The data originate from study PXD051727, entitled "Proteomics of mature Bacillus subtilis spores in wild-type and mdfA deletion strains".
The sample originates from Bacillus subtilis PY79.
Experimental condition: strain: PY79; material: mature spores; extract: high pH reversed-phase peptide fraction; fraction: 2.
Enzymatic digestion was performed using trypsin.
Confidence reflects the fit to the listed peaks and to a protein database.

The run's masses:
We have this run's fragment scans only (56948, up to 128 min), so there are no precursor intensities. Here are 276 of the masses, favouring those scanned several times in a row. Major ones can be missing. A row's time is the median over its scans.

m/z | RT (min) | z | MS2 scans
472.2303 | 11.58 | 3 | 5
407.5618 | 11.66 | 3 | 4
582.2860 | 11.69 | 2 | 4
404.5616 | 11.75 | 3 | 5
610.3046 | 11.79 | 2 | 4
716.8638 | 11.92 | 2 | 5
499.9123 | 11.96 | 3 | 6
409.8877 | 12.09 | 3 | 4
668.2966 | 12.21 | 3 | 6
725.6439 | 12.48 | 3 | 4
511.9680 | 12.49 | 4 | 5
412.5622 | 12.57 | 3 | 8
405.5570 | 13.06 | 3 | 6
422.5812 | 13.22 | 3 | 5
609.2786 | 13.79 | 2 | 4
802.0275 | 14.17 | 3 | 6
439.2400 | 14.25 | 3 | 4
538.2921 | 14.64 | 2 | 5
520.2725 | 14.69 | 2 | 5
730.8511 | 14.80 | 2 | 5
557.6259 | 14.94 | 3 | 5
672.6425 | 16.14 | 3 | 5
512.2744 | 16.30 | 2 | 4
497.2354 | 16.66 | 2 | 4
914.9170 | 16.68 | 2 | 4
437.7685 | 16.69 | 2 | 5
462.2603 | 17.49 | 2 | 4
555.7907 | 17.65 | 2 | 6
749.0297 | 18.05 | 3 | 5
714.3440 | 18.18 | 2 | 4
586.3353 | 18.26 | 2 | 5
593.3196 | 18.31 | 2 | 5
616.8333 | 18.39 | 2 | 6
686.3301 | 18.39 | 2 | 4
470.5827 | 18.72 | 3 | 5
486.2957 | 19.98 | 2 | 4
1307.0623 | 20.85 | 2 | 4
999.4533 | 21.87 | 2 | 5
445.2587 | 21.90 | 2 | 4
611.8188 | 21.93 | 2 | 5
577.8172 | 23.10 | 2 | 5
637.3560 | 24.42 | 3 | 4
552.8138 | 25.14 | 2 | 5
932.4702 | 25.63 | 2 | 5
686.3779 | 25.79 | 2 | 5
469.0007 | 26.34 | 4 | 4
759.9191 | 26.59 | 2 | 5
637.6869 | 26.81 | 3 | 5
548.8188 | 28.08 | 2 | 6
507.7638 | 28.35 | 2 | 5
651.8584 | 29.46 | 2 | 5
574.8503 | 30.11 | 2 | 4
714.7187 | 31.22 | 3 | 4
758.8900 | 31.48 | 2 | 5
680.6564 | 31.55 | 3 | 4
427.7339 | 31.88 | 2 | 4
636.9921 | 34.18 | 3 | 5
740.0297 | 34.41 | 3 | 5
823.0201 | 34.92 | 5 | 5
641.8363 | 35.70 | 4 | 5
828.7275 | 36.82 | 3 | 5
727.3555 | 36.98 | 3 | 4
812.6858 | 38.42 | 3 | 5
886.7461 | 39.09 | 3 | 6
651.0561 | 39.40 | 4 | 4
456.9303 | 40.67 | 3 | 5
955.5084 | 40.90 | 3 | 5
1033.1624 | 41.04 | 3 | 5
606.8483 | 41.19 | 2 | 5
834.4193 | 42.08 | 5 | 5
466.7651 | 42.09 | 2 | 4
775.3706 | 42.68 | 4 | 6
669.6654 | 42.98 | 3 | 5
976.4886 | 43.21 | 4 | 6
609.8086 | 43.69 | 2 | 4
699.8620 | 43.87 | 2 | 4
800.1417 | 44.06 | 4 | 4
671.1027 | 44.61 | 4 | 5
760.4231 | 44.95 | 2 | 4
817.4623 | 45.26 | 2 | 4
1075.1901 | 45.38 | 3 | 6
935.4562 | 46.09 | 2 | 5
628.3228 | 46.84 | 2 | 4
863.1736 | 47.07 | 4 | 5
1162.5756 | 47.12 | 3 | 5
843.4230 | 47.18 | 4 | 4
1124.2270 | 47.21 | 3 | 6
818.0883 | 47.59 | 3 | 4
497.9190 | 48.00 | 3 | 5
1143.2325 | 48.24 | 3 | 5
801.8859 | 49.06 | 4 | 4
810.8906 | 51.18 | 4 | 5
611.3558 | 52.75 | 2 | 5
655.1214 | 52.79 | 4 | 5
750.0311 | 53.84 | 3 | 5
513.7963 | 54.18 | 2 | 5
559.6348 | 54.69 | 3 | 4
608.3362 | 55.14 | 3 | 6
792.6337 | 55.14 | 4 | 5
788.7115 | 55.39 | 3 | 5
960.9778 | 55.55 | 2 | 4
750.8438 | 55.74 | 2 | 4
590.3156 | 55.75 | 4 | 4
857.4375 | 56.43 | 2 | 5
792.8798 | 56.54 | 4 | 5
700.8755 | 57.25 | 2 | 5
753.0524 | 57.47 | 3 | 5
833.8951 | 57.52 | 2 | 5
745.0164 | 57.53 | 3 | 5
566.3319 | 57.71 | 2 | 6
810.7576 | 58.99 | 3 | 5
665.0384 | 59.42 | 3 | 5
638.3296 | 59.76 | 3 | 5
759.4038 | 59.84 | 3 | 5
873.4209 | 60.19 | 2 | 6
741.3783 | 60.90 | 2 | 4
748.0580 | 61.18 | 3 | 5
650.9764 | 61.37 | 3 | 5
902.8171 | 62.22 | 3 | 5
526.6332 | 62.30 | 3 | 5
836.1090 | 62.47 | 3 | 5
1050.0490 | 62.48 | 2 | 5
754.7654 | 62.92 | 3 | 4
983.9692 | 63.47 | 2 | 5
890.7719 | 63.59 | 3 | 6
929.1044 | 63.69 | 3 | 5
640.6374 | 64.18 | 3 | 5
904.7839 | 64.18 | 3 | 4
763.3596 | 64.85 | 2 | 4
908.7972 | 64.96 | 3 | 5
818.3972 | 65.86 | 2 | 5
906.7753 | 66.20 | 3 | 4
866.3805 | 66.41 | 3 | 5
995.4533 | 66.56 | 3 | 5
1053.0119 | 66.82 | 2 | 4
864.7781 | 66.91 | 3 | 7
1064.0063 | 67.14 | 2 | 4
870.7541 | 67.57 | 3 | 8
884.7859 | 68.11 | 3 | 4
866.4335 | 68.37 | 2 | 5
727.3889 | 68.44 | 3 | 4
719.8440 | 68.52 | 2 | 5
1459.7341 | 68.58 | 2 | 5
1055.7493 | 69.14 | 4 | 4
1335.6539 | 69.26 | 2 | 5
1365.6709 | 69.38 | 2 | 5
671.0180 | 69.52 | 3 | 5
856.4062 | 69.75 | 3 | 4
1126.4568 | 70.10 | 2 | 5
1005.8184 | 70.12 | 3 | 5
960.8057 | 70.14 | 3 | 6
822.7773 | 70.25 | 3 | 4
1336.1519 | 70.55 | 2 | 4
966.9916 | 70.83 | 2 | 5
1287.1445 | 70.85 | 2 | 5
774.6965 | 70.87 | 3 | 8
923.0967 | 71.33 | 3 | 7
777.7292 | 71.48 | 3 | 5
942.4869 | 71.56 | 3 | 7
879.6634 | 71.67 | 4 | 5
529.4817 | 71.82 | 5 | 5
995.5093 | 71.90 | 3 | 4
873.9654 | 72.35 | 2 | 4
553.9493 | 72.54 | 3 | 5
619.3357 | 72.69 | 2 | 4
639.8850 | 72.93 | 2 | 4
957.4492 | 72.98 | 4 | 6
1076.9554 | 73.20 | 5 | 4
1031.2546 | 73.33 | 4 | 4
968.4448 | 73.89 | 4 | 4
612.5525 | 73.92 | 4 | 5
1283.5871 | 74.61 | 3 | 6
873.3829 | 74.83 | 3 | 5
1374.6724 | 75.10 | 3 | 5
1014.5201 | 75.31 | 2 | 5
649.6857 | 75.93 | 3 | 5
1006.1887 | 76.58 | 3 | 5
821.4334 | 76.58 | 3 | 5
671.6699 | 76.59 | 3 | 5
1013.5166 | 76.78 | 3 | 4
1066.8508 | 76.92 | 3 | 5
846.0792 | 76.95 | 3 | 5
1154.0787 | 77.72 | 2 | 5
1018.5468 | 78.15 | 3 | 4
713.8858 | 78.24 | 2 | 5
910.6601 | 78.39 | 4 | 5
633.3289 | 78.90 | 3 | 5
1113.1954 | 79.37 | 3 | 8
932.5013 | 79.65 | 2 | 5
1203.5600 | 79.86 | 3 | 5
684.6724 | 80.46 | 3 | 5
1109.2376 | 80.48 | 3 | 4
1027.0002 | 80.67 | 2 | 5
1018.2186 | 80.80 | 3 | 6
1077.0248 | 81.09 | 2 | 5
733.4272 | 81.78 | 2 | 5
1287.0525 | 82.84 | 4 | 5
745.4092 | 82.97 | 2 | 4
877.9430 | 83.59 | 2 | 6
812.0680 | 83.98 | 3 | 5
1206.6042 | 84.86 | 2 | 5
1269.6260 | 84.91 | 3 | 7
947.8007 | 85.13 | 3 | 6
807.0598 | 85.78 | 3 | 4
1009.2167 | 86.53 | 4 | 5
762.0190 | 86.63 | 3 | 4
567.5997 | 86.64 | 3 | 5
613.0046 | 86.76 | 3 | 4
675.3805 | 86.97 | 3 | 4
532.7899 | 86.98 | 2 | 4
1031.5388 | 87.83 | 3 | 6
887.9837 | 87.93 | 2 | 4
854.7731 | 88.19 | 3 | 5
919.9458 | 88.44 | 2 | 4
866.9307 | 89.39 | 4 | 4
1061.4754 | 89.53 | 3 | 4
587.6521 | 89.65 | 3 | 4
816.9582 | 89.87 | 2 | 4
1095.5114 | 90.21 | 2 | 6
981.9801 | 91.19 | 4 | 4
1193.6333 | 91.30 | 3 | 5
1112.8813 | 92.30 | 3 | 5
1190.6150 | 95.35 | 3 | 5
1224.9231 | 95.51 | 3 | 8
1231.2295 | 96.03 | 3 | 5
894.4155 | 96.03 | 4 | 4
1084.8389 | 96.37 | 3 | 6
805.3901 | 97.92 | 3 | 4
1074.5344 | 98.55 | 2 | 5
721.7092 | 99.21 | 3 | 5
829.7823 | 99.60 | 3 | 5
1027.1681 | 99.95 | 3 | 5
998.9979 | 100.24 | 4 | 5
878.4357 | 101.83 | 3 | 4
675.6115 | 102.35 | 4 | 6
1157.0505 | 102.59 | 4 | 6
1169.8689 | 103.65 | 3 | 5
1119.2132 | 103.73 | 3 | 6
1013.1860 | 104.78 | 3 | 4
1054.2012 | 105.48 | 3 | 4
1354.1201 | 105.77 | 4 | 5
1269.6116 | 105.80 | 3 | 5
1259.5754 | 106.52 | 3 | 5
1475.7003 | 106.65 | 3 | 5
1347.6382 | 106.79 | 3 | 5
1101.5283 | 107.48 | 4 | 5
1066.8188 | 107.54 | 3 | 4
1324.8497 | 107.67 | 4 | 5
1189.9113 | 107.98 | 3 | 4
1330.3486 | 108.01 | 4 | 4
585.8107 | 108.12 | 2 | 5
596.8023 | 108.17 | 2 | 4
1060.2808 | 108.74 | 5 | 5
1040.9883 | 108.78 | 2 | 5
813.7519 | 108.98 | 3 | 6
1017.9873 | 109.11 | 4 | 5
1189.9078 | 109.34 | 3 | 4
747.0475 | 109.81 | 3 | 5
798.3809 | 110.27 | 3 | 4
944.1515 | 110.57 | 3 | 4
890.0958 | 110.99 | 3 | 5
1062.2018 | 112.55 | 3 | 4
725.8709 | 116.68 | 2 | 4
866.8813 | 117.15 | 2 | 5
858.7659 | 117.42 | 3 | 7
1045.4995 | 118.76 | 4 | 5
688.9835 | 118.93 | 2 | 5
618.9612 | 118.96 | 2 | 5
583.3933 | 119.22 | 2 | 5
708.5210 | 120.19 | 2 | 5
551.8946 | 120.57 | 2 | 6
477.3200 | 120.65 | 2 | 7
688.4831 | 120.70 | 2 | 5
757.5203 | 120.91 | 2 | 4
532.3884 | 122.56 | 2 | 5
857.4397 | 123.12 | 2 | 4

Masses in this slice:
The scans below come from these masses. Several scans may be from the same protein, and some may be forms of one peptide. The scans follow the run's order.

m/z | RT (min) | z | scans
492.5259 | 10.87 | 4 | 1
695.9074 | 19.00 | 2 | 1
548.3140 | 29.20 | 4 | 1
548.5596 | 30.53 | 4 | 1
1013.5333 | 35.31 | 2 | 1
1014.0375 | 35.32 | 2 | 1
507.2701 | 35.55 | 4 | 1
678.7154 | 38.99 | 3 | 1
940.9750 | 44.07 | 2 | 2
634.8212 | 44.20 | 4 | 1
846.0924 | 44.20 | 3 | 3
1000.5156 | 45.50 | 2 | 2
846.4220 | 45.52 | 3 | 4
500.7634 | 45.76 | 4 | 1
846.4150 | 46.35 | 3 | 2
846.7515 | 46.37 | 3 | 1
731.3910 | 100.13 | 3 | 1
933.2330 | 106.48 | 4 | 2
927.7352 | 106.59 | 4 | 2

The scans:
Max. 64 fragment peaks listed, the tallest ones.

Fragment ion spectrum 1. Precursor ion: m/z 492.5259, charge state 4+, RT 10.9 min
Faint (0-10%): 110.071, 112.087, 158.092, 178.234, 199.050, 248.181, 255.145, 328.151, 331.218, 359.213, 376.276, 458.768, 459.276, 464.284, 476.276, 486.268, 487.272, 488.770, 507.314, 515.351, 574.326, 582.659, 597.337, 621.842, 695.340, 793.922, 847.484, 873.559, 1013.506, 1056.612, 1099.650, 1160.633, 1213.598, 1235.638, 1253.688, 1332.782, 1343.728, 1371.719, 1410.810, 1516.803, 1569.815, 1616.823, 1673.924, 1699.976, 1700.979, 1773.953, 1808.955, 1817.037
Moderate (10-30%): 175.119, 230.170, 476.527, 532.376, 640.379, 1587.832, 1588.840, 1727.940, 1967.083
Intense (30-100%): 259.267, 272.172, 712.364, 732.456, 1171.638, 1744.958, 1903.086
Assignment: [TMT6plex]-EQM[Oxidation]K[TMT6plex]EDAEK[TMT6plex]R
Probability correct: 0.90
Other candidates: n/a
Peak labels: 732.456 (y4), 1171.638 (b6-CH4SO), 532.376 (y2), 175.119 (y1), 476.527 (parent-CH4SO 4+), 230.170 (whole tag), 1967.083 (parent), 1371.719 (b8-CH4SO), 487.272 (b2), 847.484 (y5), 488.770 (y6 2+), 459.276 (a2), 359.213 (b1), 1056.612 (b5-CH4SO), 1235.638 (b6), 331.218 (y3 2+), 515.351 (y2-NH3), 158.092 (y1-NH3), 112.087 (imm R-NH3)

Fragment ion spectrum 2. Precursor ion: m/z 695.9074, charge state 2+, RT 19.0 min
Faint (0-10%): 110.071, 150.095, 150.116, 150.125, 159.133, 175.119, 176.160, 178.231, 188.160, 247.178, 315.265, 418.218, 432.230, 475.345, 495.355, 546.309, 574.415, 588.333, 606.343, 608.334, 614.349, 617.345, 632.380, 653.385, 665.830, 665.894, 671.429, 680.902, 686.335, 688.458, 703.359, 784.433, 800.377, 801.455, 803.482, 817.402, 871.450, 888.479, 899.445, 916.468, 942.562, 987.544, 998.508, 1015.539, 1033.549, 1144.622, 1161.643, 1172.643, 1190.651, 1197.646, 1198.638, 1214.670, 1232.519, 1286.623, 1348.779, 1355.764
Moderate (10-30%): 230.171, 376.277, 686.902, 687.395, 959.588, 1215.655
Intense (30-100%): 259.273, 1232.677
Assignment: [TMT6plex]-SDRDNVVK[TMT6plex]
Probability correct: 0.99
Other candidates: n/a
Peak labels: 687.395 (parent-NH3 2+), 230.171 (whole tag), 959.588 (y6), 376.277 (y1), 686.902 (parent-H2O 2+), 1015.539 (b7), 688.458 (y4), 703.359 (b4), 475.345 (y2), 432.230 (b2), 987.544 (a7), 803.482 (y5), 686.335 (b4-NH3), 899.445 (b6-NH3), 800.377 (b5-NH3), 588.333 (b3), 998.508 (b7-NH3), 916.468 (b6), 817.402 (b5), 888.479 (a6), 574.415 (y3), 671.429 (y4-NH3), 942.562 (y6-NH3)

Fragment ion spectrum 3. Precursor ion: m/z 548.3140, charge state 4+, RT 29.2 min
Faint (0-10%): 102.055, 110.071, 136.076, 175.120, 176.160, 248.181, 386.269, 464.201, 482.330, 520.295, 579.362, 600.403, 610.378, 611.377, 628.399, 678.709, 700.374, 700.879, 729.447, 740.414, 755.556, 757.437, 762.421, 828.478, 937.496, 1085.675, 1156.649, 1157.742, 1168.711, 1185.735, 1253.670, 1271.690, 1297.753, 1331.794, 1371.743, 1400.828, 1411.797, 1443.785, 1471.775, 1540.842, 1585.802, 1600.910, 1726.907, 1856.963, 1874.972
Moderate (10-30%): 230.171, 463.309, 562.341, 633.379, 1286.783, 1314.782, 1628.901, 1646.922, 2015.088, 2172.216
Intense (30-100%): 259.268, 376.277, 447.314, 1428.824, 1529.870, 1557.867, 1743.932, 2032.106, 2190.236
Assignment: [TMT6plex]-RLEEAK[TMT6plex]ENEADAK[TMT6plex]
Probability correct: 0.99
Other candidates: n/a
Peak labels: 2190.236 (parent), 1743.932 (b11), 447.314 (y2), 1557.867 (b9), 1529.870 (a9), 376.277 (y1), 1428.824 (b8), 230.171 (whole tag), 562.341 (y3), 1314.782 (b7), 1628.901 (b10), 633.379 (y4), 1286.783 (a7), 1168.711 (b6-NH3), 611.377 (b3-NH3), 1411.797 (b8-NH3), 757.437 (b4), 1600.910 (a10), 1297.753 (b7-NH3), 1540.842 (b9-NH3), 1185.735 (b6), 1400.828 (a8), 729.447 (a4), 828.478 (b5), 740.414 (b4-NH3), 628.399 (b3), 1157.742 (a6), 762.421 (y5), 102.055 (imm E), 482.330 (b2-NH3), 1726.907 (b11-NH3), 600.403 (a3), 386.269 (b1)

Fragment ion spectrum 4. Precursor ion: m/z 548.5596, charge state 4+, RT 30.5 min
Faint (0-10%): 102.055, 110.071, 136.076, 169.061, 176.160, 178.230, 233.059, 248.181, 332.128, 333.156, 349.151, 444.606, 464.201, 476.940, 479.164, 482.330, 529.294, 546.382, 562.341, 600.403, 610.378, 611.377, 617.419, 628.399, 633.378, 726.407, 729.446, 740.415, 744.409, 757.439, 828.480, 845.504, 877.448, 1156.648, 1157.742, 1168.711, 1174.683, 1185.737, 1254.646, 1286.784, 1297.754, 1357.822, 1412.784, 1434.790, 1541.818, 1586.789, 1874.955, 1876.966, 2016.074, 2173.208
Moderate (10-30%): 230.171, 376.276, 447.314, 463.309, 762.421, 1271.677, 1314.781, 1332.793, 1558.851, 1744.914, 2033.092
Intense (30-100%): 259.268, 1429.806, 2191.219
Relative to scan 3, this peptide measures about 0.98 Da heavier. Recurring here: scan 3's b5, b6, b7, y1, y2, y3, y4 and y5. Moved by the same mass: that scan's b8 to 1429.806, b9 to 1558.851, b11 to 1744.914.
Assignment: [TMT6plex]-RLEEAK[TMT6plex]EN[Deamidated]EADAK[TMT6plex]
Probability correct: 0.99
Other candidates: n/a
Peak labels: 1429.806 (b8), 2191.219 (parent), 447.314 (y2), 762.421 (y5), 1744.914 (b11), 376.276 (y1), 1558.851 (b9), 230.171 (whole tag), 1314.781 (b7), 633.378 (y4), 562.341 (y3), 1286.784 (a7), 611.377 (b3-NH3), 757.439 (b4), 1168.711 (b6-NH3), 1412.784 (b8-NH3), 877.448 (y6), 740.415 (b4-NH3), 729.446 (a4), 628.399 (b3), 744.409 (y5-H2O), 1541.818 (b9-NH3), 482.330 (b2-NH3), 600.403 (a3), 1157.742 (a6), 828.480 (b5), 1434.790 (y9), 102.055 (imm E), 1297.754 (b7-NH3), 1185.737 (b6)

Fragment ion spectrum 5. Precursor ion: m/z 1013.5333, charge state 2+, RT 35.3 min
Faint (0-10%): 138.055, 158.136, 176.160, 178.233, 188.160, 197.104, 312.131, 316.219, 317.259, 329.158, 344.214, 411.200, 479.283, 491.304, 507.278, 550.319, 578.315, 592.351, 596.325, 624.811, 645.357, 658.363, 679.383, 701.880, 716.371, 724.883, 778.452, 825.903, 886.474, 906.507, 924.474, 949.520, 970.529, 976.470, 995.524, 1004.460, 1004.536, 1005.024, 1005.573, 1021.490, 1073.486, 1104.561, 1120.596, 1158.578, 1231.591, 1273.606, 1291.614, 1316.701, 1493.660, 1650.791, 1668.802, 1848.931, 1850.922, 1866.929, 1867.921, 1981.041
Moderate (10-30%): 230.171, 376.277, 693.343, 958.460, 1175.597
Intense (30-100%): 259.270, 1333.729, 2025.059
Assignment: [TMT6plex]-NYAN[Deamidated]GRDVQVSTDK[TMT6plex]
Probability correct: 0.99
Other candidates: n/a
Peak labels: 1333.729 (y10), 230.171 (whole tag), 376.277 (y1), 693.343 (b4), 344.214 (b1), 507.278 (b2), 679.383 (y4), 1650.791 (b13), 578.315 (b3), 1005.024 (parent-NH3 2+), 724.883 (y11 2+), 1005.573 (y7), 479.283 (a2), 1021.490 (b7), 778.452 (y5), 592.351 (y3), 491.304 (y2), 1004.460 (b7-NH3), 906.507 (y6), 1004.536 (parent-H2O 2+), 1316.701 (y10-NH3), 316.219 (a1), 550.319 (a3), 825.903 (b13 2+), 329.158 (internal N[Deamidated]GR), 716.371 (y11-NH3 2+), 1231.591 (b9-NH3), 624.811 (b9 2+), 658.363 (y10-H2O 2+)

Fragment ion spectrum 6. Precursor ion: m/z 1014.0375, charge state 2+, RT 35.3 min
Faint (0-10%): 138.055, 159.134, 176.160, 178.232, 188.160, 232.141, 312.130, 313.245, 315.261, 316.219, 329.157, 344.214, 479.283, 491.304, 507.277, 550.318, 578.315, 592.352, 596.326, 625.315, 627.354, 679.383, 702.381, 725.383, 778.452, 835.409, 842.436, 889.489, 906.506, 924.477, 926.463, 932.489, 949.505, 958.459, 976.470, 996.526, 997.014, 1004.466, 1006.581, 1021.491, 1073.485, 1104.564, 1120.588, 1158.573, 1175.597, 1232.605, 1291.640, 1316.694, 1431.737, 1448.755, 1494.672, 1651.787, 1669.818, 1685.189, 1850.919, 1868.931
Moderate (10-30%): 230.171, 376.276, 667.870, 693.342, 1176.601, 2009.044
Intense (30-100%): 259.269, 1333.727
Assignment: [TMT6plex]-NYAN[Deamidated]GRDVQVSTDK[TMT6plex] as its M+1 isotope
Probability correct: 0.90
Other candidates: n/a
Peak labels: 1333.727 (y10), 230.171 (whole tag), 376.276 (y1), 693.342 (b4), 344.214 (b1), 679.383 (y4), 507.277 (b2), 578.315 (b3), 479.283 (a2), 778.452 (y5), 1448.755 (y11), 1021.491 (b7), 1004.466 (b7-NH3), 491.304 (y2), 592.352 (y3), 329.157 (internal N[Deamidated]GR), 1316.694 (y10-NH3), 550.318 (a3), 906.506 (y6), 316.219 (a1), 889.489 (y6-NH3), 1431.737 (y11-NH3)

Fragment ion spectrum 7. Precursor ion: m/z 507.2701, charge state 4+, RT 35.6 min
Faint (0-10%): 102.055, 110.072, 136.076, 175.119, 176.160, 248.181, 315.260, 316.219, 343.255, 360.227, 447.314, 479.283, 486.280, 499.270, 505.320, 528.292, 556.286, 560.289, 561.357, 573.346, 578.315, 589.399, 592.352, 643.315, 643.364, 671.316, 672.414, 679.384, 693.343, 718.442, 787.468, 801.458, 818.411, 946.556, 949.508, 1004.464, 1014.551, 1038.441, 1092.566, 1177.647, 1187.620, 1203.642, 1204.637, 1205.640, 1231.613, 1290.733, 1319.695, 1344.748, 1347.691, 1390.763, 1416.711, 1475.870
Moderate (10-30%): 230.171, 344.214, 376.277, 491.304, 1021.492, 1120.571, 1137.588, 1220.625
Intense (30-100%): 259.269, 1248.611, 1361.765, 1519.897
Same neutral mass as scan 5, at another charge and at about the same time. Shared peaks include scan 5's b1, b3, b4, b7, y1, y2, y3 and y4.
Assignment: [TMT6plex]-NYAN[Deamidated]GRDVQVSTDK[TMT6plex]
Probability correct: 0.99
Other candidates: n/a
Peak labels: 1248.611 (b9), 1021.492 (b7), 376.277 (y1), 1220.625 (a9), 230.171 (whole tag), 1120.571 (b8), 344.214 (b1), 491.304 (y2), 592.352 (y3), 1319.695 (a10), 693.343 (b4), 136.076 (imm Y), 479.283 (a2), 679.384 (y4), 1092.566 (a8), 578.315 (b3), 1416.711 (b11-H2O), 1004.464 (b7-NH3), 1347.691 (b10), 316.219 (a1)

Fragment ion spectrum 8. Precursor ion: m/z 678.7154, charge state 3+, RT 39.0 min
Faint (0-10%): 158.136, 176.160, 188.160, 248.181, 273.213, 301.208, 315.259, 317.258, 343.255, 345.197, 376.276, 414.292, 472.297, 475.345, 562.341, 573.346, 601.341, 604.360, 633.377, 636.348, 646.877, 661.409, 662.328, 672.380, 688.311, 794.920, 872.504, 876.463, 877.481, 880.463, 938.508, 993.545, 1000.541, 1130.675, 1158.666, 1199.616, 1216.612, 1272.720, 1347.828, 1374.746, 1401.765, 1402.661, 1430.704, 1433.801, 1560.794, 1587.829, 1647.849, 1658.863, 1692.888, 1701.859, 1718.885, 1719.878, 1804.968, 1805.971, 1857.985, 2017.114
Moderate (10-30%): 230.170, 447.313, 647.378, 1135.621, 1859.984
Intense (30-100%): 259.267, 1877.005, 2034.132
Relative to scan 3, this peptide measures about 156.10 Da lighter. Shared peaks include that scan's y1, y2, y3 and y4. Shifted by that mass: scan 3's b3 to 472.297 (b2 here), b4 to 601.341 (b3 here), b5 to 672.380 (b4 here), b8 to 1272.720 (b7 here), b9 to 1401.765 (b8 here).
Assignment: [TMT6plex]-LEEAK[TMT6plex]ENEADAK[TMT6plex]
Probability correct: 0.90
Other candidates: n/a
Peak labels: 2034.132 (parent), 230.170 (whole tag), 447.313 (y2), 376.276 (y1), 1587.829 (b10), 601.341 (b3), 472.297 (b2), 343.255 (b1), 633.377 (y4), 1401.765 (b8), 315.259 (a1), 1433.801 (y9), 876.463 (y6), 562.341 (y3), 1658.863 (b11), 1272.720 (b7), 672.380 (b4), 573.346 (a3)

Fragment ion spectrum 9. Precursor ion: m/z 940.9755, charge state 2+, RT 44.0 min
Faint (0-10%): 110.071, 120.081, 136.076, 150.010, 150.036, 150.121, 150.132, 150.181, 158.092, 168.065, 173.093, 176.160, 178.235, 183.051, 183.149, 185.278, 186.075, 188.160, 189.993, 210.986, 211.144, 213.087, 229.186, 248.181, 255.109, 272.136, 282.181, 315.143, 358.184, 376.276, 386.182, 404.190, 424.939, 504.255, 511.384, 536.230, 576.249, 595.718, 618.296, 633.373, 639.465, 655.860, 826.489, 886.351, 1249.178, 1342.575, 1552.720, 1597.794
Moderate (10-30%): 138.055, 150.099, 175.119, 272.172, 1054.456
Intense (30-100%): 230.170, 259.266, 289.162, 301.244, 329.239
Assignment: [TMT6plex]-VPLATDGTYN[Deamidated]NTNNR as its M+1 isotope
Probability correct: 0.35
Other candidates: [TMT6plex]-VPLATDGTYNNTN[Deamidated]NR as its M+1 isotope (0.20)
Peak labels, assuming the first: 230.170 (whole tag), 289.162 (y2), 301.244 (a1), 329.239 (b1), 1054.456 (y9), 175.119 (y1), 272.136 (y2-NH3), 618.296 (y5), 826.489 (b6), 504.255 (y4), 511.384 (a3), 282.181 (internal PLA), 136.076 (imm Y), 386.182 (y3-NH3), 158.092 (y1-NH3)

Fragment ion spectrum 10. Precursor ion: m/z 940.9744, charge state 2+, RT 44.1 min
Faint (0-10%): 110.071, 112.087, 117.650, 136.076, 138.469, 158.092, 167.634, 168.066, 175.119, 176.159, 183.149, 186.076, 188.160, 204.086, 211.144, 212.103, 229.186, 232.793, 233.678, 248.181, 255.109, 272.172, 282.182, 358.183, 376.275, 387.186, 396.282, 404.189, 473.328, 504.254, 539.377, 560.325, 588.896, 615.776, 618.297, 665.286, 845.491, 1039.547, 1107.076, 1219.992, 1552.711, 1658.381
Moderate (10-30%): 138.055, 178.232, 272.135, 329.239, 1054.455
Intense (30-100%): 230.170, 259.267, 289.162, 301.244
Assignment: [TMT6plex]-VPLATDGTYNNTN[Deamidated]NR as its M+1 isotope
Probability correct: 0.35
Other candidates: [TMT6plex]-VPLATDGTYN[Deamidated]NTNNR as its M+1 isotope (0.10)
Peak labels, assuming the first: 230.170 (whole tag), 289.162 (y2), 301.244 (a1), 329.239 (b1), 1054.455 (y9), 272.135 (y2-NH3), 175.119 (y1), 404.189 (y3), 282.182 (internal PLA), 158.092 (y1-NH3), 112.087 (imm R-NH3), 539.377 (b3), 136.076 (imm Y)

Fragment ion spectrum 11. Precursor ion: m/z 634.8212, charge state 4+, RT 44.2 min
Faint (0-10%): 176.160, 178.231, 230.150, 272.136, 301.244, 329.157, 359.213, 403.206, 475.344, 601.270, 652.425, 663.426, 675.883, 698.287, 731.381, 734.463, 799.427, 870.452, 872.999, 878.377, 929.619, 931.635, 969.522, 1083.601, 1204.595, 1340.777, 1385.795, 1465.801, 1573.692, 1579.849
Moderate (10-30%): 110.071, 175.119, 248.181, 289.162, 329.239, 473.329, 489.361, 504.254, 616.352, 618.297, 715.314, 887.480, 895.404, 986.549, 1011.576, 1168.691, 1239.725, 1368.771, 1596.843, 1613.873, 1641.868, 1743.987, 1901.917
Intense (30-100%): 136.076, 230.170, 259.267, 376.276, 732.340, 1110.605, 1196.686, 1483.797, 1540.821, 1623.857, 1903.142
Assignment: [TMT6plex]-VTADDRVPLATDGTYNNTNNR
Probability correct: 0.99
Other candidates: n/a
Peak labels: 1483.797 (b12), 136.076 (imm Y), 230.170 (whole tag), 1540.821 (b13), 1196.686 (b9), 1623.857 (b14-H2O), 732.340 (y6), 1613.873 (a14), 618.297 (y5), 1168.691 (a9), 616.352 (b4), 473.329 (a3), 986.549 (b7), 887.480 (b6), 1641.868 (b14), 715.314 (y6-NH3), 1368.771 (b11), 895.404 (y7), 504.254 (y4), 175.119 (y1), 329.239 (b1), 289.162 (y2), 601.270 (y5-NH3), 969.522 (b7-NH3), 731.381 (b5), 1340.777 (a11), 403.206 (y3), 675.883 (b11-H2O 2+), 878.377 (y7-NH3), 1465.801 (b12-H2O), 1083.601 (b8), 301.244 (a1), 272.136 (y2-NH3), 870.452 (b6-NH3)

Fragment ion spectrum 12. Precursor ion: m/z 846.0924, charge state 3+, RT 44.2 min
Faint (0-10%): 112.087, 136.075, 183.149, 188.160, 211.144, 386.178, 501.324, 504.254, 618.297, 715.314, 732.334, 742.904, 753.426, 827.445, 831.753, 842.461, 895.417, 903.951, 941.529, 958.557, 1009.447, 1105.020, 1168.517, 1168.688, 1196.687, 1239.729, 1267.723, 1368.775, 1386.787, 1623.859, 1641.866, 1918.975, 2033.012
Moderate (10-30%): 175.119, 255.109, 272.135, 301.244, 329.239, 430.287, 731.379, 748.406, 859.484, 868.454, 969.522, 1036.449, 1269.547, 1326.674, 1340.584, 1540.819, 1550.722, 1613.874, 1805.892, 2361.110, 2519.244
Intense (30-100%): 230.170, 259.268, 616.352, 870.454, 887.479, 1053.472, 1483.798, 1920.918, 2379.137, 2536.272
Same neutral mass as scan 11, in a different charge state and at about the same time. Shared peaks include scan 11's b11, b12, b13, b14, y1, y4, y5 and y6.
Assignment: [TMT6plex]-VTADDRVPLATDGTYNNTNNR
Probability correct: 0.99
Other candidates: n/a
Peak labels: 1053.472 (y9), 2536.272 (parent), 1920.918 (y17), 616.352 (b4), 230.170 (whole tag), 887.479 (b6), 870.454 (b6-NH3), 1483.798 (b12), 1805.892 (y16), 969.522 (b7-NH3), 329.239 (b1), 731.379 (b5), 175.119 (y1), 301.244 (a1), 1550.722 (y14), 272.135 (y2-NH3), 1540.819 (b13), 1340.584 (y12), 1613.874 (a14), 1269.547 (y11), 430.287 (b2), 859.484 (a6), 1036.449 (y9-NH3), 1623.859 (b14-H2O), 1641.866 (b14), 1267.723 (b10), 1918.975 (b16), 183.149 (internal PL-CO), 136.075 (imm Y), 501.324 (b3), 211.144 (internal PL), 1368.775 (b11), 2033.012 (b17), 618.297 (y5), 715.314 (y6-NH3), 1168.688 (a9), 1196.687 (b9), 1239.729 (a10), 386.178 (y3-NH3), 732.334 (y6), 112.087 (imm R-NH3), 504.254 (y4)

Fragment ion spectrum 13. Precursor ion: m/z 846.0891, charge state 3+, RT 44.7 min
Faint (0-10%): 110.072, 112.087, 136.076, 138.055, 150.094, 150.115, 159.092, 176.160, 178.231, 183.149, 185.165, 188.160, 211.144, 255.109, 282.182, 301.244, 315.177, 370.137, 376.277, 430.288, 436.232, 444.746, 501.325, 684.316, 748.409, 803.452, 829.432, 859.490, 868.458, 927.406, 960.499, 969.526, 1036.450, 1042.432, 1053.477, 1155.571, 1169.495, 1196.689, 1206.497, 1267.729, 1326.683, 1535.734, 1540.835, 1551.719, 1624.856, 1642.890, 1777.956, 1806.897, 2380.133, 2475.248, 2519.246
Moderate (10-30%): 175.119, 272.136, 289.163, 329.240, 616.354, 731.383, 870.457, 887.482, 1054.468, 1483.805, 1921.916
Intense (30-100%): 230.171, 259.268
Same precursor as scan 12. The peaks in common include scan 12's b5, b6, b9, b10, b12, b13, y1 and y9.
Assignment: [TMT6plex]-VTADDRVPLATDGTYNNTNNR
Probability correct: 0.99
Other candidates: n/a
Peak labels: 230.171 (whole tag), 289.163 (y2), 616.354 (b4), 1483.805 (b12), 870.457 (b6-NH3), 887.482 (b6), 175.119 (y1), 329.240 (b1), 272.136 (y2-NH3), 731.383 (b5), 301.244 (a1), 969.526 (b7-NH3), 136.076 (imm Y), 1053.477 (y9), 501.325 (b3), 1267.729 (b10), 430.288 (b2), 1540.835 (b13), 1196.689 (b9), 1036.450 (y9-NH3), 112.087 (imm R-NH3), 1624.856 (b14-NH3), 859.490 (a6), 282.182 (internal PLA)

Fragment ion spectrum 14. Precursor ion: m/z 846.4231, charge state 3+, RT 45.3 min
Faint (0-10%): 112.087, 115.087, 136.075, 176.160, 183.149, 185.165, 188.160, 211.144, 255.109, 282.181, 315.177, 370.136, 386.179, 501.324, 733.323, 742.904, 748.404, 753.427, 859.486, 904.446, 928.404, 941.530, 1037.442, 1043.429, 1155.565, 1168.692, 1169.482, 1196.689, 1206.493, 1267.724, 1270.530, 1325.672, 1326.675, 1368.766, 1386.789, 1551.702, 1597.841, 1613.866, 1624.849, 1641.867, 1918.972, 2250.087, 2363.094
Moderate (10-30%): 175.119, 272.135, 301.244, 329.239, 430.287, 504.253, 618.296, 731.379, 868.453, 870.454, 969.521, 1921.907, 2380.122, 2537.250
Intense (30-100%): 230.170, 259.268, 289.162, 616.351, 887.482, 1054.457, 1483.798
Against scan 11, this peptide measures about 0.99 Da heavier. The peaks in common include scan 11's b9, b11, b12, b14, y1, y2, y4 and y5. Shifted by that mass: scan 11's y6 to 733.323.
Assignment: [TMT6plex]-VTADDRVPLATDGTYN[Deamidated]NTNNR
Probability correct: 0.95
Other candidates: n/a
Peak labels: 289.162 (y2), 1483.798 (b12), 230.170 (whole tag), 616.351 (b4), 887.482 (b6), 1054.457 (y9), 272.135 (y2-NH3), 870.454 (b6-NH3), 969.521 (b7-NH3), 2537.250 (parent), 731.379 (b5), 1921.907 (y17), 329.239 (b1), 175.119 (y1), 618.296 (y5), 301.244 (a1), 504.253 (y4), 430.287 (b2), 136.075 (imm Y), 183.149 (internal PL-CO), 1613.866 (a14), 1196.689 (b9), 1624.849 (b14-NH3), 1169.482 (y10), 501.324 (b3), 1267.724 (b10), 859.486 (a6), 211.144 (internal PL), 1270.530 (y11), 1551.702 (y14), 1641.867 (b14), 1168.692 (a9), 1368.766 (b11), 386.179 (y3-NH3), 733.323 (y6), 282.181 (internal PLA), 112.087 (imm R-NH3)

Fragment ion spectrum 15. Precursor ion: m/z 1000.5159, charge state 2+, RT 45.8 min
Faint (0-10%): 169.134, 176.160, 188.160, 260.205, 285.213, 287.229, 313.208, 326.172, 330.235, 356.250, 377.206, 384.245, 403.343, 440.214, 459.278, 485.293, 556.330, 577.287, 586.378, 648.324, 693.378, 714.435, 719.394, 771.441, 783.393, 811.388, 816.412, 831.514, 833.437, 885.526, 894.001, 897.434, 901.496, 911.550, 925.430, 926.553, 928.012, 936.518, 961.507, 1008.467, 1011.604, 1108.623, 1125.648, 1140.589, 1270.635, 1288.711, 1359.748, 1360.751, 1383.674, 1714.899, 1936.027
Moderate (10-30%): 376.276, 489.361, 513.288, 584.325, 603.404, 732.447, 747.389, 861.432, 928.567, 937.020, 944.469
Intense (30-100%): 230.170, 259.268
Assignment: [TMT6plex]-M[Oxidation]AEAYNM[Oxidation]PVENIK[TMT6plex]
Probability correct: 0.99
Other candidates: n/a
Peak labels: 230.170 (whole tag), 376.276 (y1), 513.288 (b3-CH4SO), 861.432 (b6-CH4SO), 928.567 (y6), 584.325 (b4-CH4SO), 747.389 (b5-CH4SO), 603.404 (y3), 732.447 (y4), 489.361 (y2), 1011.604 (y7-CH4SO), 384.245 (b2-CH4SO), 1125.648 (y8-CH4SO), 1008.467 (b7-CH4SO), 377.206 (b1), 648.324 (b4), 577.287 (b3), 925.430 (b6), 440.214 (internal PVEN), 1288.711 (y9-CH4SO), 811.388 (b5), 326.172 (internal PVE), 911.550 (y6-NH3), 714.435 (y4-H2O), 831.514 (y5), 1360.751 (y10-CH4SO isotope), 783.393 (a5), 1359.748 (y10-CH4SO), 586.378 (y3-NH3), 897.434 (a6)

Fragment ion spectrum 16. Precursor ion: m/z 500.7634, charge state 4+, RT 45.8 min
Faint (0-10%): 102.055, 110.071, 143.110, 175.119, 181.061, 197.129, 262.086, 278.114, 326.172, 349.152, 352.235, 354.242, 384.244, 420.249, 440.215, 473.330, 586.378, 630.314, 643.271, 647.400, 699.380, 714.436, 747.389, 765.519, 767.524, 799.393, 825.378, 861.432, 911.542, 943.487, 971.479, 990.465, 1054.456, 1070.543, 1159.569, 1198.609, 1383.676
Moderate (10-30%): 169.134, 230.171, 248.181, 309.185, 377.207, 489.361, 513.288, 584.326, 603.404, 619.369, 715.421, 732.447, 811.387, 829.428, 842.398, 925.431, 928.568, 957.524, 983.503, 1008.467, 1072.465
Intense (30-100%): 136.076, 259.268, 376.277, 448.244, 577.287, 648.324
The same neutral mass as scan 15, at another charge and at about the same time. Shared peaks include scan 15's b4, b5, b6, y1, y2, y3, y4 and y6.
Assignment: [TMT6plex]-M[Oxidation]AEAYNM[Oxidation]PVENIK[TMT6plex]
Probability correct: 0.99
Other candidates: n/a
Peak labels: 376.277 (y1), 648.324 (b4), 136.076 (imm Y), 577.287 (b3), 448.244 (b2), 1072.465 (b7), 230.171 (whole tag), 732.447 (y4), 489.361 (y2), 169.134 (internal PV-CO), 513.288 (b3-CH4SO), 377.207 (b1), 925.431 (b6), 603.404 (y3), 1008.467 (b7-CH4SO), 928.568 (y6), 811.387 (b5), 715.421 (y4-NH3), 584.326 (b4-CH4SO), 861.432 (b6-CH4SO), 197.129 (internal PV), 278.114 (internal YN), 262.086 (internal NM[Oxidation]), 102.055 (imm E), 1054.456 (b7-H2O), 630.314 (b4-H2O), 326.172 (internal PVE), 420.249 (a2), 911.542 (y6-NH3), 747.389 (b5-CH4SO), 714.436 (y4-H2O), 440.215 (internal PVEN), 349.152 (internal AYN), 384.244 (b2-CH4SO), 586.378 (y3-NH3)

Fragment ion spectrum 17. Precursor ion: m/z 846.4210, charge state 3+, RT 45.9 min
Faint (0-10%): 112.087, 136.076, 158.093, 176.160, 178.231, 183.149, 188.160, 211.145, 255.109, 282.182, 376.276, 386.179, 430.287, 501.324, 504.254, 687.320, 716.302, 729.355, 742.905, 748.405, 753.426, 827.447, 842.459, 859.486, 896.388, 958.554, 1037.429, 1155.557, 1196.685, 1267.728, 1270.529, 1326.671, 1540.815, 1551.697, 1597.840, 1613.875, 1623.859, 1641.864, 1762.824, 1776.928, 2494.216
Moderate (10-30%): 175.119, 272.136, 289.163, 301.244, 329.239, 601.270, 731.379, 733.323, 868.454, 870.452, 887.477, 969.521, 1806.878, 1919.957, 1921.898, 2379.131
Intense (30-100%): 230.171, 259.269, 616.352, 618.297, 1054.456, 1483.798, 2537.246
The same precursor as scan 14. Recurring here: that scan's y2, y4, y5, y6, y9, y11, y14 and y17.
Assignment: [TMT6plex]-VTADDRVPLATDGTYN[Deamidated]NTNNR
Probability correct: 0.99
Other candidates: n/a
Peak labels: 618.297 (y5), 230.171 (whole tag), 616.352 (b4), 2537.246 (parent), 1483.798 (b12), 1054.456 (y9), 289.163 (y2), 887.477 (b6), 870.452 (b6-NH3), 969.521 (b7-NH3), 731.379 (b5), 329.239 (b1), 1921.898 (y17), 175.119 (y1), 272.136 (y2-NH3), 301.244 (a1), 1919.957 (b16), 1806.878 (y16), 601.270 (y5-NH3), 733.323 (y6), 1540.815 (b13), 501.324 (b3), 1641.864 (b14), 136.076 (imm Y), 1267.728 (b10), 211.145 (internal PL), 183.149 (internal PL-CO), 430.287 (b2), 504.254 (y4), 1613.875 (a14), 1551.697 (y14), 896.388 (y7), 1196.685 (b9), 859.486 (a6), 1270.529 (y11), 282.182 (internal PLA), 716.302 (y6-NH3), 112.087 (imm R-NH3), 1037.429 (y9-NH3), 1623.859 (b14-H2O), 386.179 (y3-NH3), 158.093 (y1-NH3)

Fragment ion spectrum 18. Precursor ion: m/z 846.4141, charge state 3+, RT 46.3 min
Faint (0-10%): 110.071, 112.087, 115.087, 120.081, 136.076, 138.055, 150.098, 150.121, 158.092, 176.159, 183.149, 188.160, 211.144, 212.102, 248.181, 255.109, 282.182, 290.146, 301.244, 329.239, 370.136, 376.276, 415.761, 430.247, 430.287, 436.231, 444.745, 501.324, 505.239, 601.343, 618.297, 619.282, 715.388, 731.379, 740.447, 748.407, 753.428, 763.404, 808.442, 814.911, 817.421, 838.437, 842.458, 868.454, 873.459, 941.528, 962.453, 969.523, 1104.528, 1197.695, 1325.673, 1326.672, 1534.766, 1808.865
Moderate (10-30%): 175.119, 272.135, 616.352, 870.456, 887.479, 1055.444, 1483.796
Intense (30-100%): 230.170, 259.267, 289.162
The same precursor as scan 17 and at about the same time. A modification may sit on another residue here, which would move the fragments between the two sites. Recurring here: scan 17's b2, b3, b4, b5, b6, b12, y1 and y2.
Assignment: [TMT6plex]-VTADDRVPLATDGTYNNTN[Deamidated]NR
Probability correct: 0.85
Other candidates: n/a
Peak labels: 289.162 (y2), 230.170 (whole tag), 616.352 (b4), 1483.796 (b12), 175.119 (y1), 272.135 (y2-NH3), 870.456 (b6-NH3), 887.479 (b6), 731.379 (b5), 619.282 (y5), 329.239 (b1), 301.244 (a1), 505.239 (y4), 136.076 (imm Y), 969.523 (b7-NH3), 430.287 (b2), 158.092 (y1-NH3), 501.324 (b3), 112.087 (imm R-NH3), 282.182 (internal PLA)

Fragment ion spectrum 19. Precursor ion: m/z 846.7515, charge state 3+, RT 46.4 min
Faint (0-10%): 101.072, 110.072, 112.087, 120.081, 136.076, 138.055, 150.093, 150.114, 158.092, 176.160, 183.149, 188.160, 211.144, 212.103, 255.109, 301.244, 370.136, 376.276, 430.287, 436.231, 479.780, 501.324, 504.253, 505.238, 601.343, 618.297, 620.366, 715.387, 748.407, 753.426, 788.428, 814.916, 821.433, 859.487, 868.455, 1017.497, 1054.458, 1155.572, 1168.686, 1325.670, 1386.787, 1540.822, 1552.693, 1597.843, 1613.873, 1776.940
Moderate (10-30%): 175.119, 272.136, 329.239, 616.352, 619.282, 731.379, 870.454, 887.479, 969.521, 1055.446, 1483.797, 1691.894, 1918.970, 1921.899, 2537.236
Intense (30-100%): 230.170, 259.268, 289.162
Relative to scan 14, this peptide measures about 0.99 Da heavier. Shared peaks include scan 14's b2, b3, b4, b5, b6, b12, y1 and y2. Moved by the same mass: that scan's y4 to 505.238, y5 to 619.282, y9 to 1055.446, y14 to 1552.693.
Assignment: [TMT6plex]-VTADDRVPLATDGTYN[Deamidated]NTN[Deamidated]NR
Probability correct: 0.60
Other candidates: [TMT6plex]-VTADDRVPLATDGTYNNTN[Deamidated]NR as its M+1 isotope (0.30); [TMT6plex]-VTADDRVPLATDGTYNN[Deamidated]TN[Deamidated]NR (0.05)
Peak labels, assuming the first: 289.162 (y2), 230.170 (whole tag), 616.352 (b4), 1483.797 (b12), 175.119 (y1), 272.136 (y2-NH3), 870.454 (b6-NH3), 887.479 (b6), 1055.446 (y9), 731.379 (b5), 969.521 (b7-NH3), 619.282 (y5), 329.239 (b1), 136.076 (imm Y), 301.244 (a1), 430.287 (b2), 859.487 (a6), 505.238 (y4), 501.324 (b3), 1540.822 (b13), 183.149 (internal PL-CO), 158.092 (y1-NH3), 821.433 (b14 2+), 211.144 (internal PL), 112.087 (imm R-NH3), 1017.497 (b17 2+), 1552.693 (y14)

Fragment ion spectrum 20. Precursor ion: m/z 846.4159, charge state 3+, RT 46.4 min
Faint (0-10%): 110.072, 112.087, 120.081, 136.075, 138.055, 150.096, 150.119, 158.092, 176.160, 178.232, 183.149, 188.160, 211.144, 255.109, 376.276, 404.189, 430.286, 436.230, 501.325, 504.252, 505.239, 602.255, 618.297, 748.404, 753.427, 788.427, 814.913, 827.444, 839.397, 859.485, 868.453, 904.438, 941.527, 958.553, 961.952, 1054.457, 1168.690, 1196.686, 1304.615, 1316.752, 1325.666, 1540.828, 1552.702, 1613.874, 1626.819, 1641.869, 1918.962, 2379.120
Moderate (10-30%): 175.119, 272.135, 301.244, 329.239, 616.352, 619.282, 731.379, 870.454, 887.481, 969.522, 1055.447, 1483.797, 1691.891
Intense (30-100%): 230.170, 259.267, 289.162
Same precursor as scan 18 and at about the same time. Shared peaks include scan 18's b4, b5, b6, b12, y1, y2, y4 and y5.
Assignment: [TMT6plex]-VTADDRVPLATDGTYNNTN[Deamidated]NR
Probability correct: 0.99
Other candidates: n/a
Peak labels: 289.162 (y2), 230.170 (whole tag), 1483.797 (b12), 616.352 (b4), 887.481 (b6), 272.135 (y2-NH3), 870.454 (b6-NH3), 175.119 (y1), 329.239 (b1), 619.282 (y5), 969.522 (b7-NH3), 731.379 (b5), 301.244 (a1), 1918.962 (b16), 136.075 (imm Y), 501.325 (b3), 1641.869 (b14), 505.239 (y4), 1168.690 (a9), 430.286 (b2), 859.485 (a6), 1613.874 (a14), 183.149 (internal PL-CO), 1196.686 (b9), 1540.828 (b13), 1054.457 (y9), 158.092 (y1-NH3), 404.189 (y3), 211.144 (internal PL), 602.255 (y5-NH3), 112.087 (imm R-NH3)

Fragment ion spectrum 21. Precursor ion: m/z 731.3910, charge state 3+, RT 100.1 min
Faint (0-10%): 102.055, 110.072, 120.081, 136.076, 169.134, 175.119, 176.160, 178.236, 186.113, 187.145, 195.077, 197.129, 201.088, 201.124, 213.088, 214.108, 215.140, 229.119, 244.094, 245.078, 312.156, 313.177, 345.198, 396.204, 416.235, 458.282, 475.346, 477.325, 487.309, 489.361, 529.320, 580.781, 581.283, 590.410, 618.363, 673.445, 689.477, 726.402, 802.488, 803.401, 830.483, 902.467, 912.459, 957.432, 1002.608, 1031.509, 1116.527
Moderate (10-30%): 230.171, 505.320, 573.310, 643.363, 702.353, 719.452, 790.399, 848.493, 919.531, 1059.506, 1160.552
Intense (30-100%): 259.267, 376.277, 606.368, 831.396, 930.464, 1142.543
Assignment: [TMT6plex]-DIDEEVETLAELTEK[TMT6plex]
Probability correct: 0.99
Other candidates: n/a
Peak labels: 831.396 (b5), 930.464 (b6), 1142.543 (b8-H2O), 606.368 (y3), 376.277 (y1), 1059.506 (b7), 505.320 (y2), 230.171 (whole tag), 719.452 (y4), 702.353 (b4), 848.493 (y5), 919.531 (y6), 1160.552 (b8), 573.310 (b3), 803.401 (a5), 102.055 (imm E), 215.140 (internal TL), 245.078 (internal DE), 345.198 (b1), 229.119 (internal ID), 201.088 (internal AE), 487.309 (y2-H2O), 187.145 (internal TL-CO), 830.483 (y5-H2O), 912.459 (b6-H2O), 201.124 (internal ID-CO), 416.235 (y5-NH3 2+), 1031.509 (a7), 197.129 (internal TL-H2O), 458.282 (b2), 902.467 (a6)

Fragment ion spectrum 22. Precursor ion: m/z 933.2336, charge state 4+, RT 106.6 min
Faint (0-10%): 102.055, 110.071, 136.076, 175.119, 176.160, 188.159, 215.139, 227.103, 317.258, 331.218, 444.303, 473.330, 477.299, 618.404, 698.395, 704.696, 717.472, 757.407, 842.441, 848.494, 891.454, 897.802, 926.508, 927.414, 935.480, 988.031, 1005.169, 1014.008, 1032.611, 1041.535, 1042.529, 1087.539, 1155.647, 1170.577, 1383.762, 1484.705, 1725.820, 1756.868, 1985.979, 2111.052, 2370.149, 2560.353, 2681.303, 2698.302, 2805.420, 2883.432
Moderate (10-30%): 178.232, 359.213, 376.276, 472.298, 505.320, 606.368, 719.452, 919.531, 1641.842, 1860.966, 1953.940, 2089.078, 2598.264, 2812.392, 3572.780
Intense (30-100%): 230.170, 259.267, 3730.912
Relative to scan 21, this peptide measures about 1537.75 Da heavier. Shared peaks include that scan's y1, y2, y3, y4, y5 and y6. Shifted by that mass: scan 21's b8 to 2698.302 (b19 here).
Assignment: [TMT6plex]-ELPELDDEFAK[TMT6plex]DIDEEVETLAELTEK[TMT6plex] with a sodium ion in place of a proton (+21.982 Da) (unlocalised)
Probability correct: 0.90
Other candidates: n/a
Peak labels: 230.170 (whole tag), 376.276 (y1), 1860.966 (b12), 359.213 (b1), 472.298 (b2), 2089.078 (b14), 606.368 (y3), 1641.842 (y12), 919.531 (y6), 719.452 (y4), 505.320 (y2), 848.494 (y5), 698.395 (b4), 444.303 (a2), 1041.535 (b7), 935.480 (y14 2+), 331.218 (a1), 1756.868 (y13), 2698.302 (b19), 2560.353 (y18), 926.508 (b6), 215.139 (internal TL), 1170.577 (b8), 1383.762 (y10), 227.103 (internal PE), 102.055 (imm E), 1032.611 (y7)

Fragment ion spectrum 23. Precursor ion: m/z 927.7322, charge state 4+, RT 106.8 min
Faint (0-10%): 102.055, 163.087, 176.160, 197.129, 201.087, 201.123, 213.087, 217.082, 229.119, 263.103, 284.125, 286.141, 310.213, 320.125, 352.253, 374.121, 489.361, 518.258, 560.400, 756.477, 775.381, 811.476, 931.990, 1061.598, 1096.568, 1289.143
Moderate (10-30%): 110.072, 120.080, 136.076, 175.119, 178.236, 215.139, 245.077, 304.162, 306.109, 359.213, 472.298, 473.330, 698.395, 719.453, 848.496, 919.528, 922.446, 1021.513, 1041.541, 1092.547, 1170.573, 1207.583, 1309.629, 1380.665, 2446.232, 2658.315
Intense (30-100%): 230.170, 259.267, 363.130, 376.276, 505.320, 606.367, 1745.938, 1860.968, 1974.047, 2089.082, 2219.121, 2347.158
Compared with scan 22, the neutral mass is about 22.01 Da lighter. Recurring here: that scan's b12, b14, y1, y2, y3, y4, y5 and y6.
Assignment: [TMT6plex]-ELPELDDEFAK[TMT6plex]DIDEEVETLAELTEK[TMT6plex]
Probability correct: 0.90
Other candidates: n/a
Peak labels: 1860.968 (b12), 2347.158 (b16), 376.276 (y1), 1974.047 (b13), 606.367 (y3), 2089.082 (b14), 230.170 (whole tag), 505.320 (y2), 1745.938 (b11), 472.298 (b2), 2658.315 (b19-H2O), 698.395 (b4), 719.453 (y4), 919.528 (y6), 120.080 (imm F), 848.496 (y5), 2446.232 (b17), 359.213 (b1), 1170.573 (b8), 215.139 (internal TL), 1041.541 (b7), 245.077 (internal DE), 201.123 (internal LD-CO), 102.055 (imm E), 374.121 (internal DEE), 229.119 (internal LD), 197.129 (internal TL-H2O), 217.082 (internal DE-CO), 201.087 (internal AE), 811.476 (b5)

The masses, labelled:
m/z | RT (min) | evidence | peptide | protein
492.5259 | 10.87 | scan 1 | [TMT6plex]-EQM[Oxidation]K[TMT6plex]EDAEK[TMT6plex]R | tig
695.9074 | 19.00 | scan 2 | [TMT6plex]-SDRDNVVK[TMT6plex] | coxA
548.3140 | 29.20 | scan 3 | [TMT6plex]-RLEEAK[TMT6plex]ENEADAK[TMT6plex] | tig
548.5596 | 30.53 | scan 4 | [TMT6plex]-RLEEAK[TMT6plex]EN[Deamidated]EADAK[TMT6plex] | tig
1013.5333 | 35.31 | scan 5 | [TMT6plex]-NYAN[Deamidated]GRDVQVSTDK[TMT6plex] | coxA
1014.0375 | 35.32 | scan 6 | [TMT6plex]-NYAN[Deamidated]GRDVQVSTDK[TMT6plex] as its M+1 isotope | coxA
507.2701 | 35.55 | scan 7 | [TMT6plex]-NYAN[Deamidated]GRDVQVSTDK[TMT6plex] | coxA
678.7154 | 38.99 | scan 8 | [TMT6plex]-LEEAK[TMT6plex]ENEADAK[TMT6plex] | tig
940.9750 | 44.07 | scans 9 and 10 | [TMT6plex]-VPLATDGTYN[Deamidated]NTNNR as its M+1 isotope (only a guess) | coxA, if the peptide is right
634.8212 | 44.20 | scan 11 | [TMT6plex]-VTADDRVPLATDGTYNNTNNR | coxA
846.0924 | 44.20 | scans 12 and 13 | [TMT6plex]-VTADDRVPLATDGTYNNTNNR | coxA
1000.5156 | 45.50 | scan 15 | [TMT6plex]-M[Oxidation]AEAYNM[Oxidation]PVENIK[TMT6plex] | tig
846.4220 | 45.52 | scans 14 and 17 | [TMT6plex]-VTADDRVPLATDGTYN[Deamidated]NTNNR | coxA
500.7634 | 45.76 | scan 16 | [TMT6plex]-M[Oxidation]AEAYNM[Oxidation]PVENIK[TMT6plex] | tig
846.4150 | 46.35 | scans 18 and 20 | [TMT6plex]-VTADDRVPLATDGTYNNTN[Deamidated]NR | coxA
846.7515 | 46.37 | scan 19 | [TMT6plex]-VTADDRVPLATDGTYN[Deamidated]NTN[Deamidated]NR (modification uncertain) | coxA
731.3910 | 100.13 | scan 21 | [TMT6plex]-DIDEEVETLAELTEK[TMT6plex] | tig
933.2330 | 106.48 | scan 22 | [TMT6plex]-ELPELDDEFAK[TMT6plex]DIDEEVETLAELTEK[TMT6plex] plus a sodium ion in place of a proton (+21.982 Da), site not determined | tig
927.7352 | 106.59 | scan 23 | [TMT6plex]-ELPELDDEFAK[TMT6plex]DIDEEVETLAELTEK[TMT6plex] | tig

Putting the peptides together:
- Scans 1, 3, 4, 8, 15, 16, 21, 22 and 23: 6 peptides of Trigger factor (tig, P80698). These scans cover residues 246-271, 275-287, 347-356 and 386-398 of its 424 residues.
- Scans 2, 5, 6, 7, 11, 12, 13, 14, 17, 18, 19 and 20: 3 peptides of Sporulation cortex protein CoxA (coxA, P94446). These scans cover residues 84-104, 162-169 and 173-186 of its 198 residues. Scans 9 and 10 may belong here too.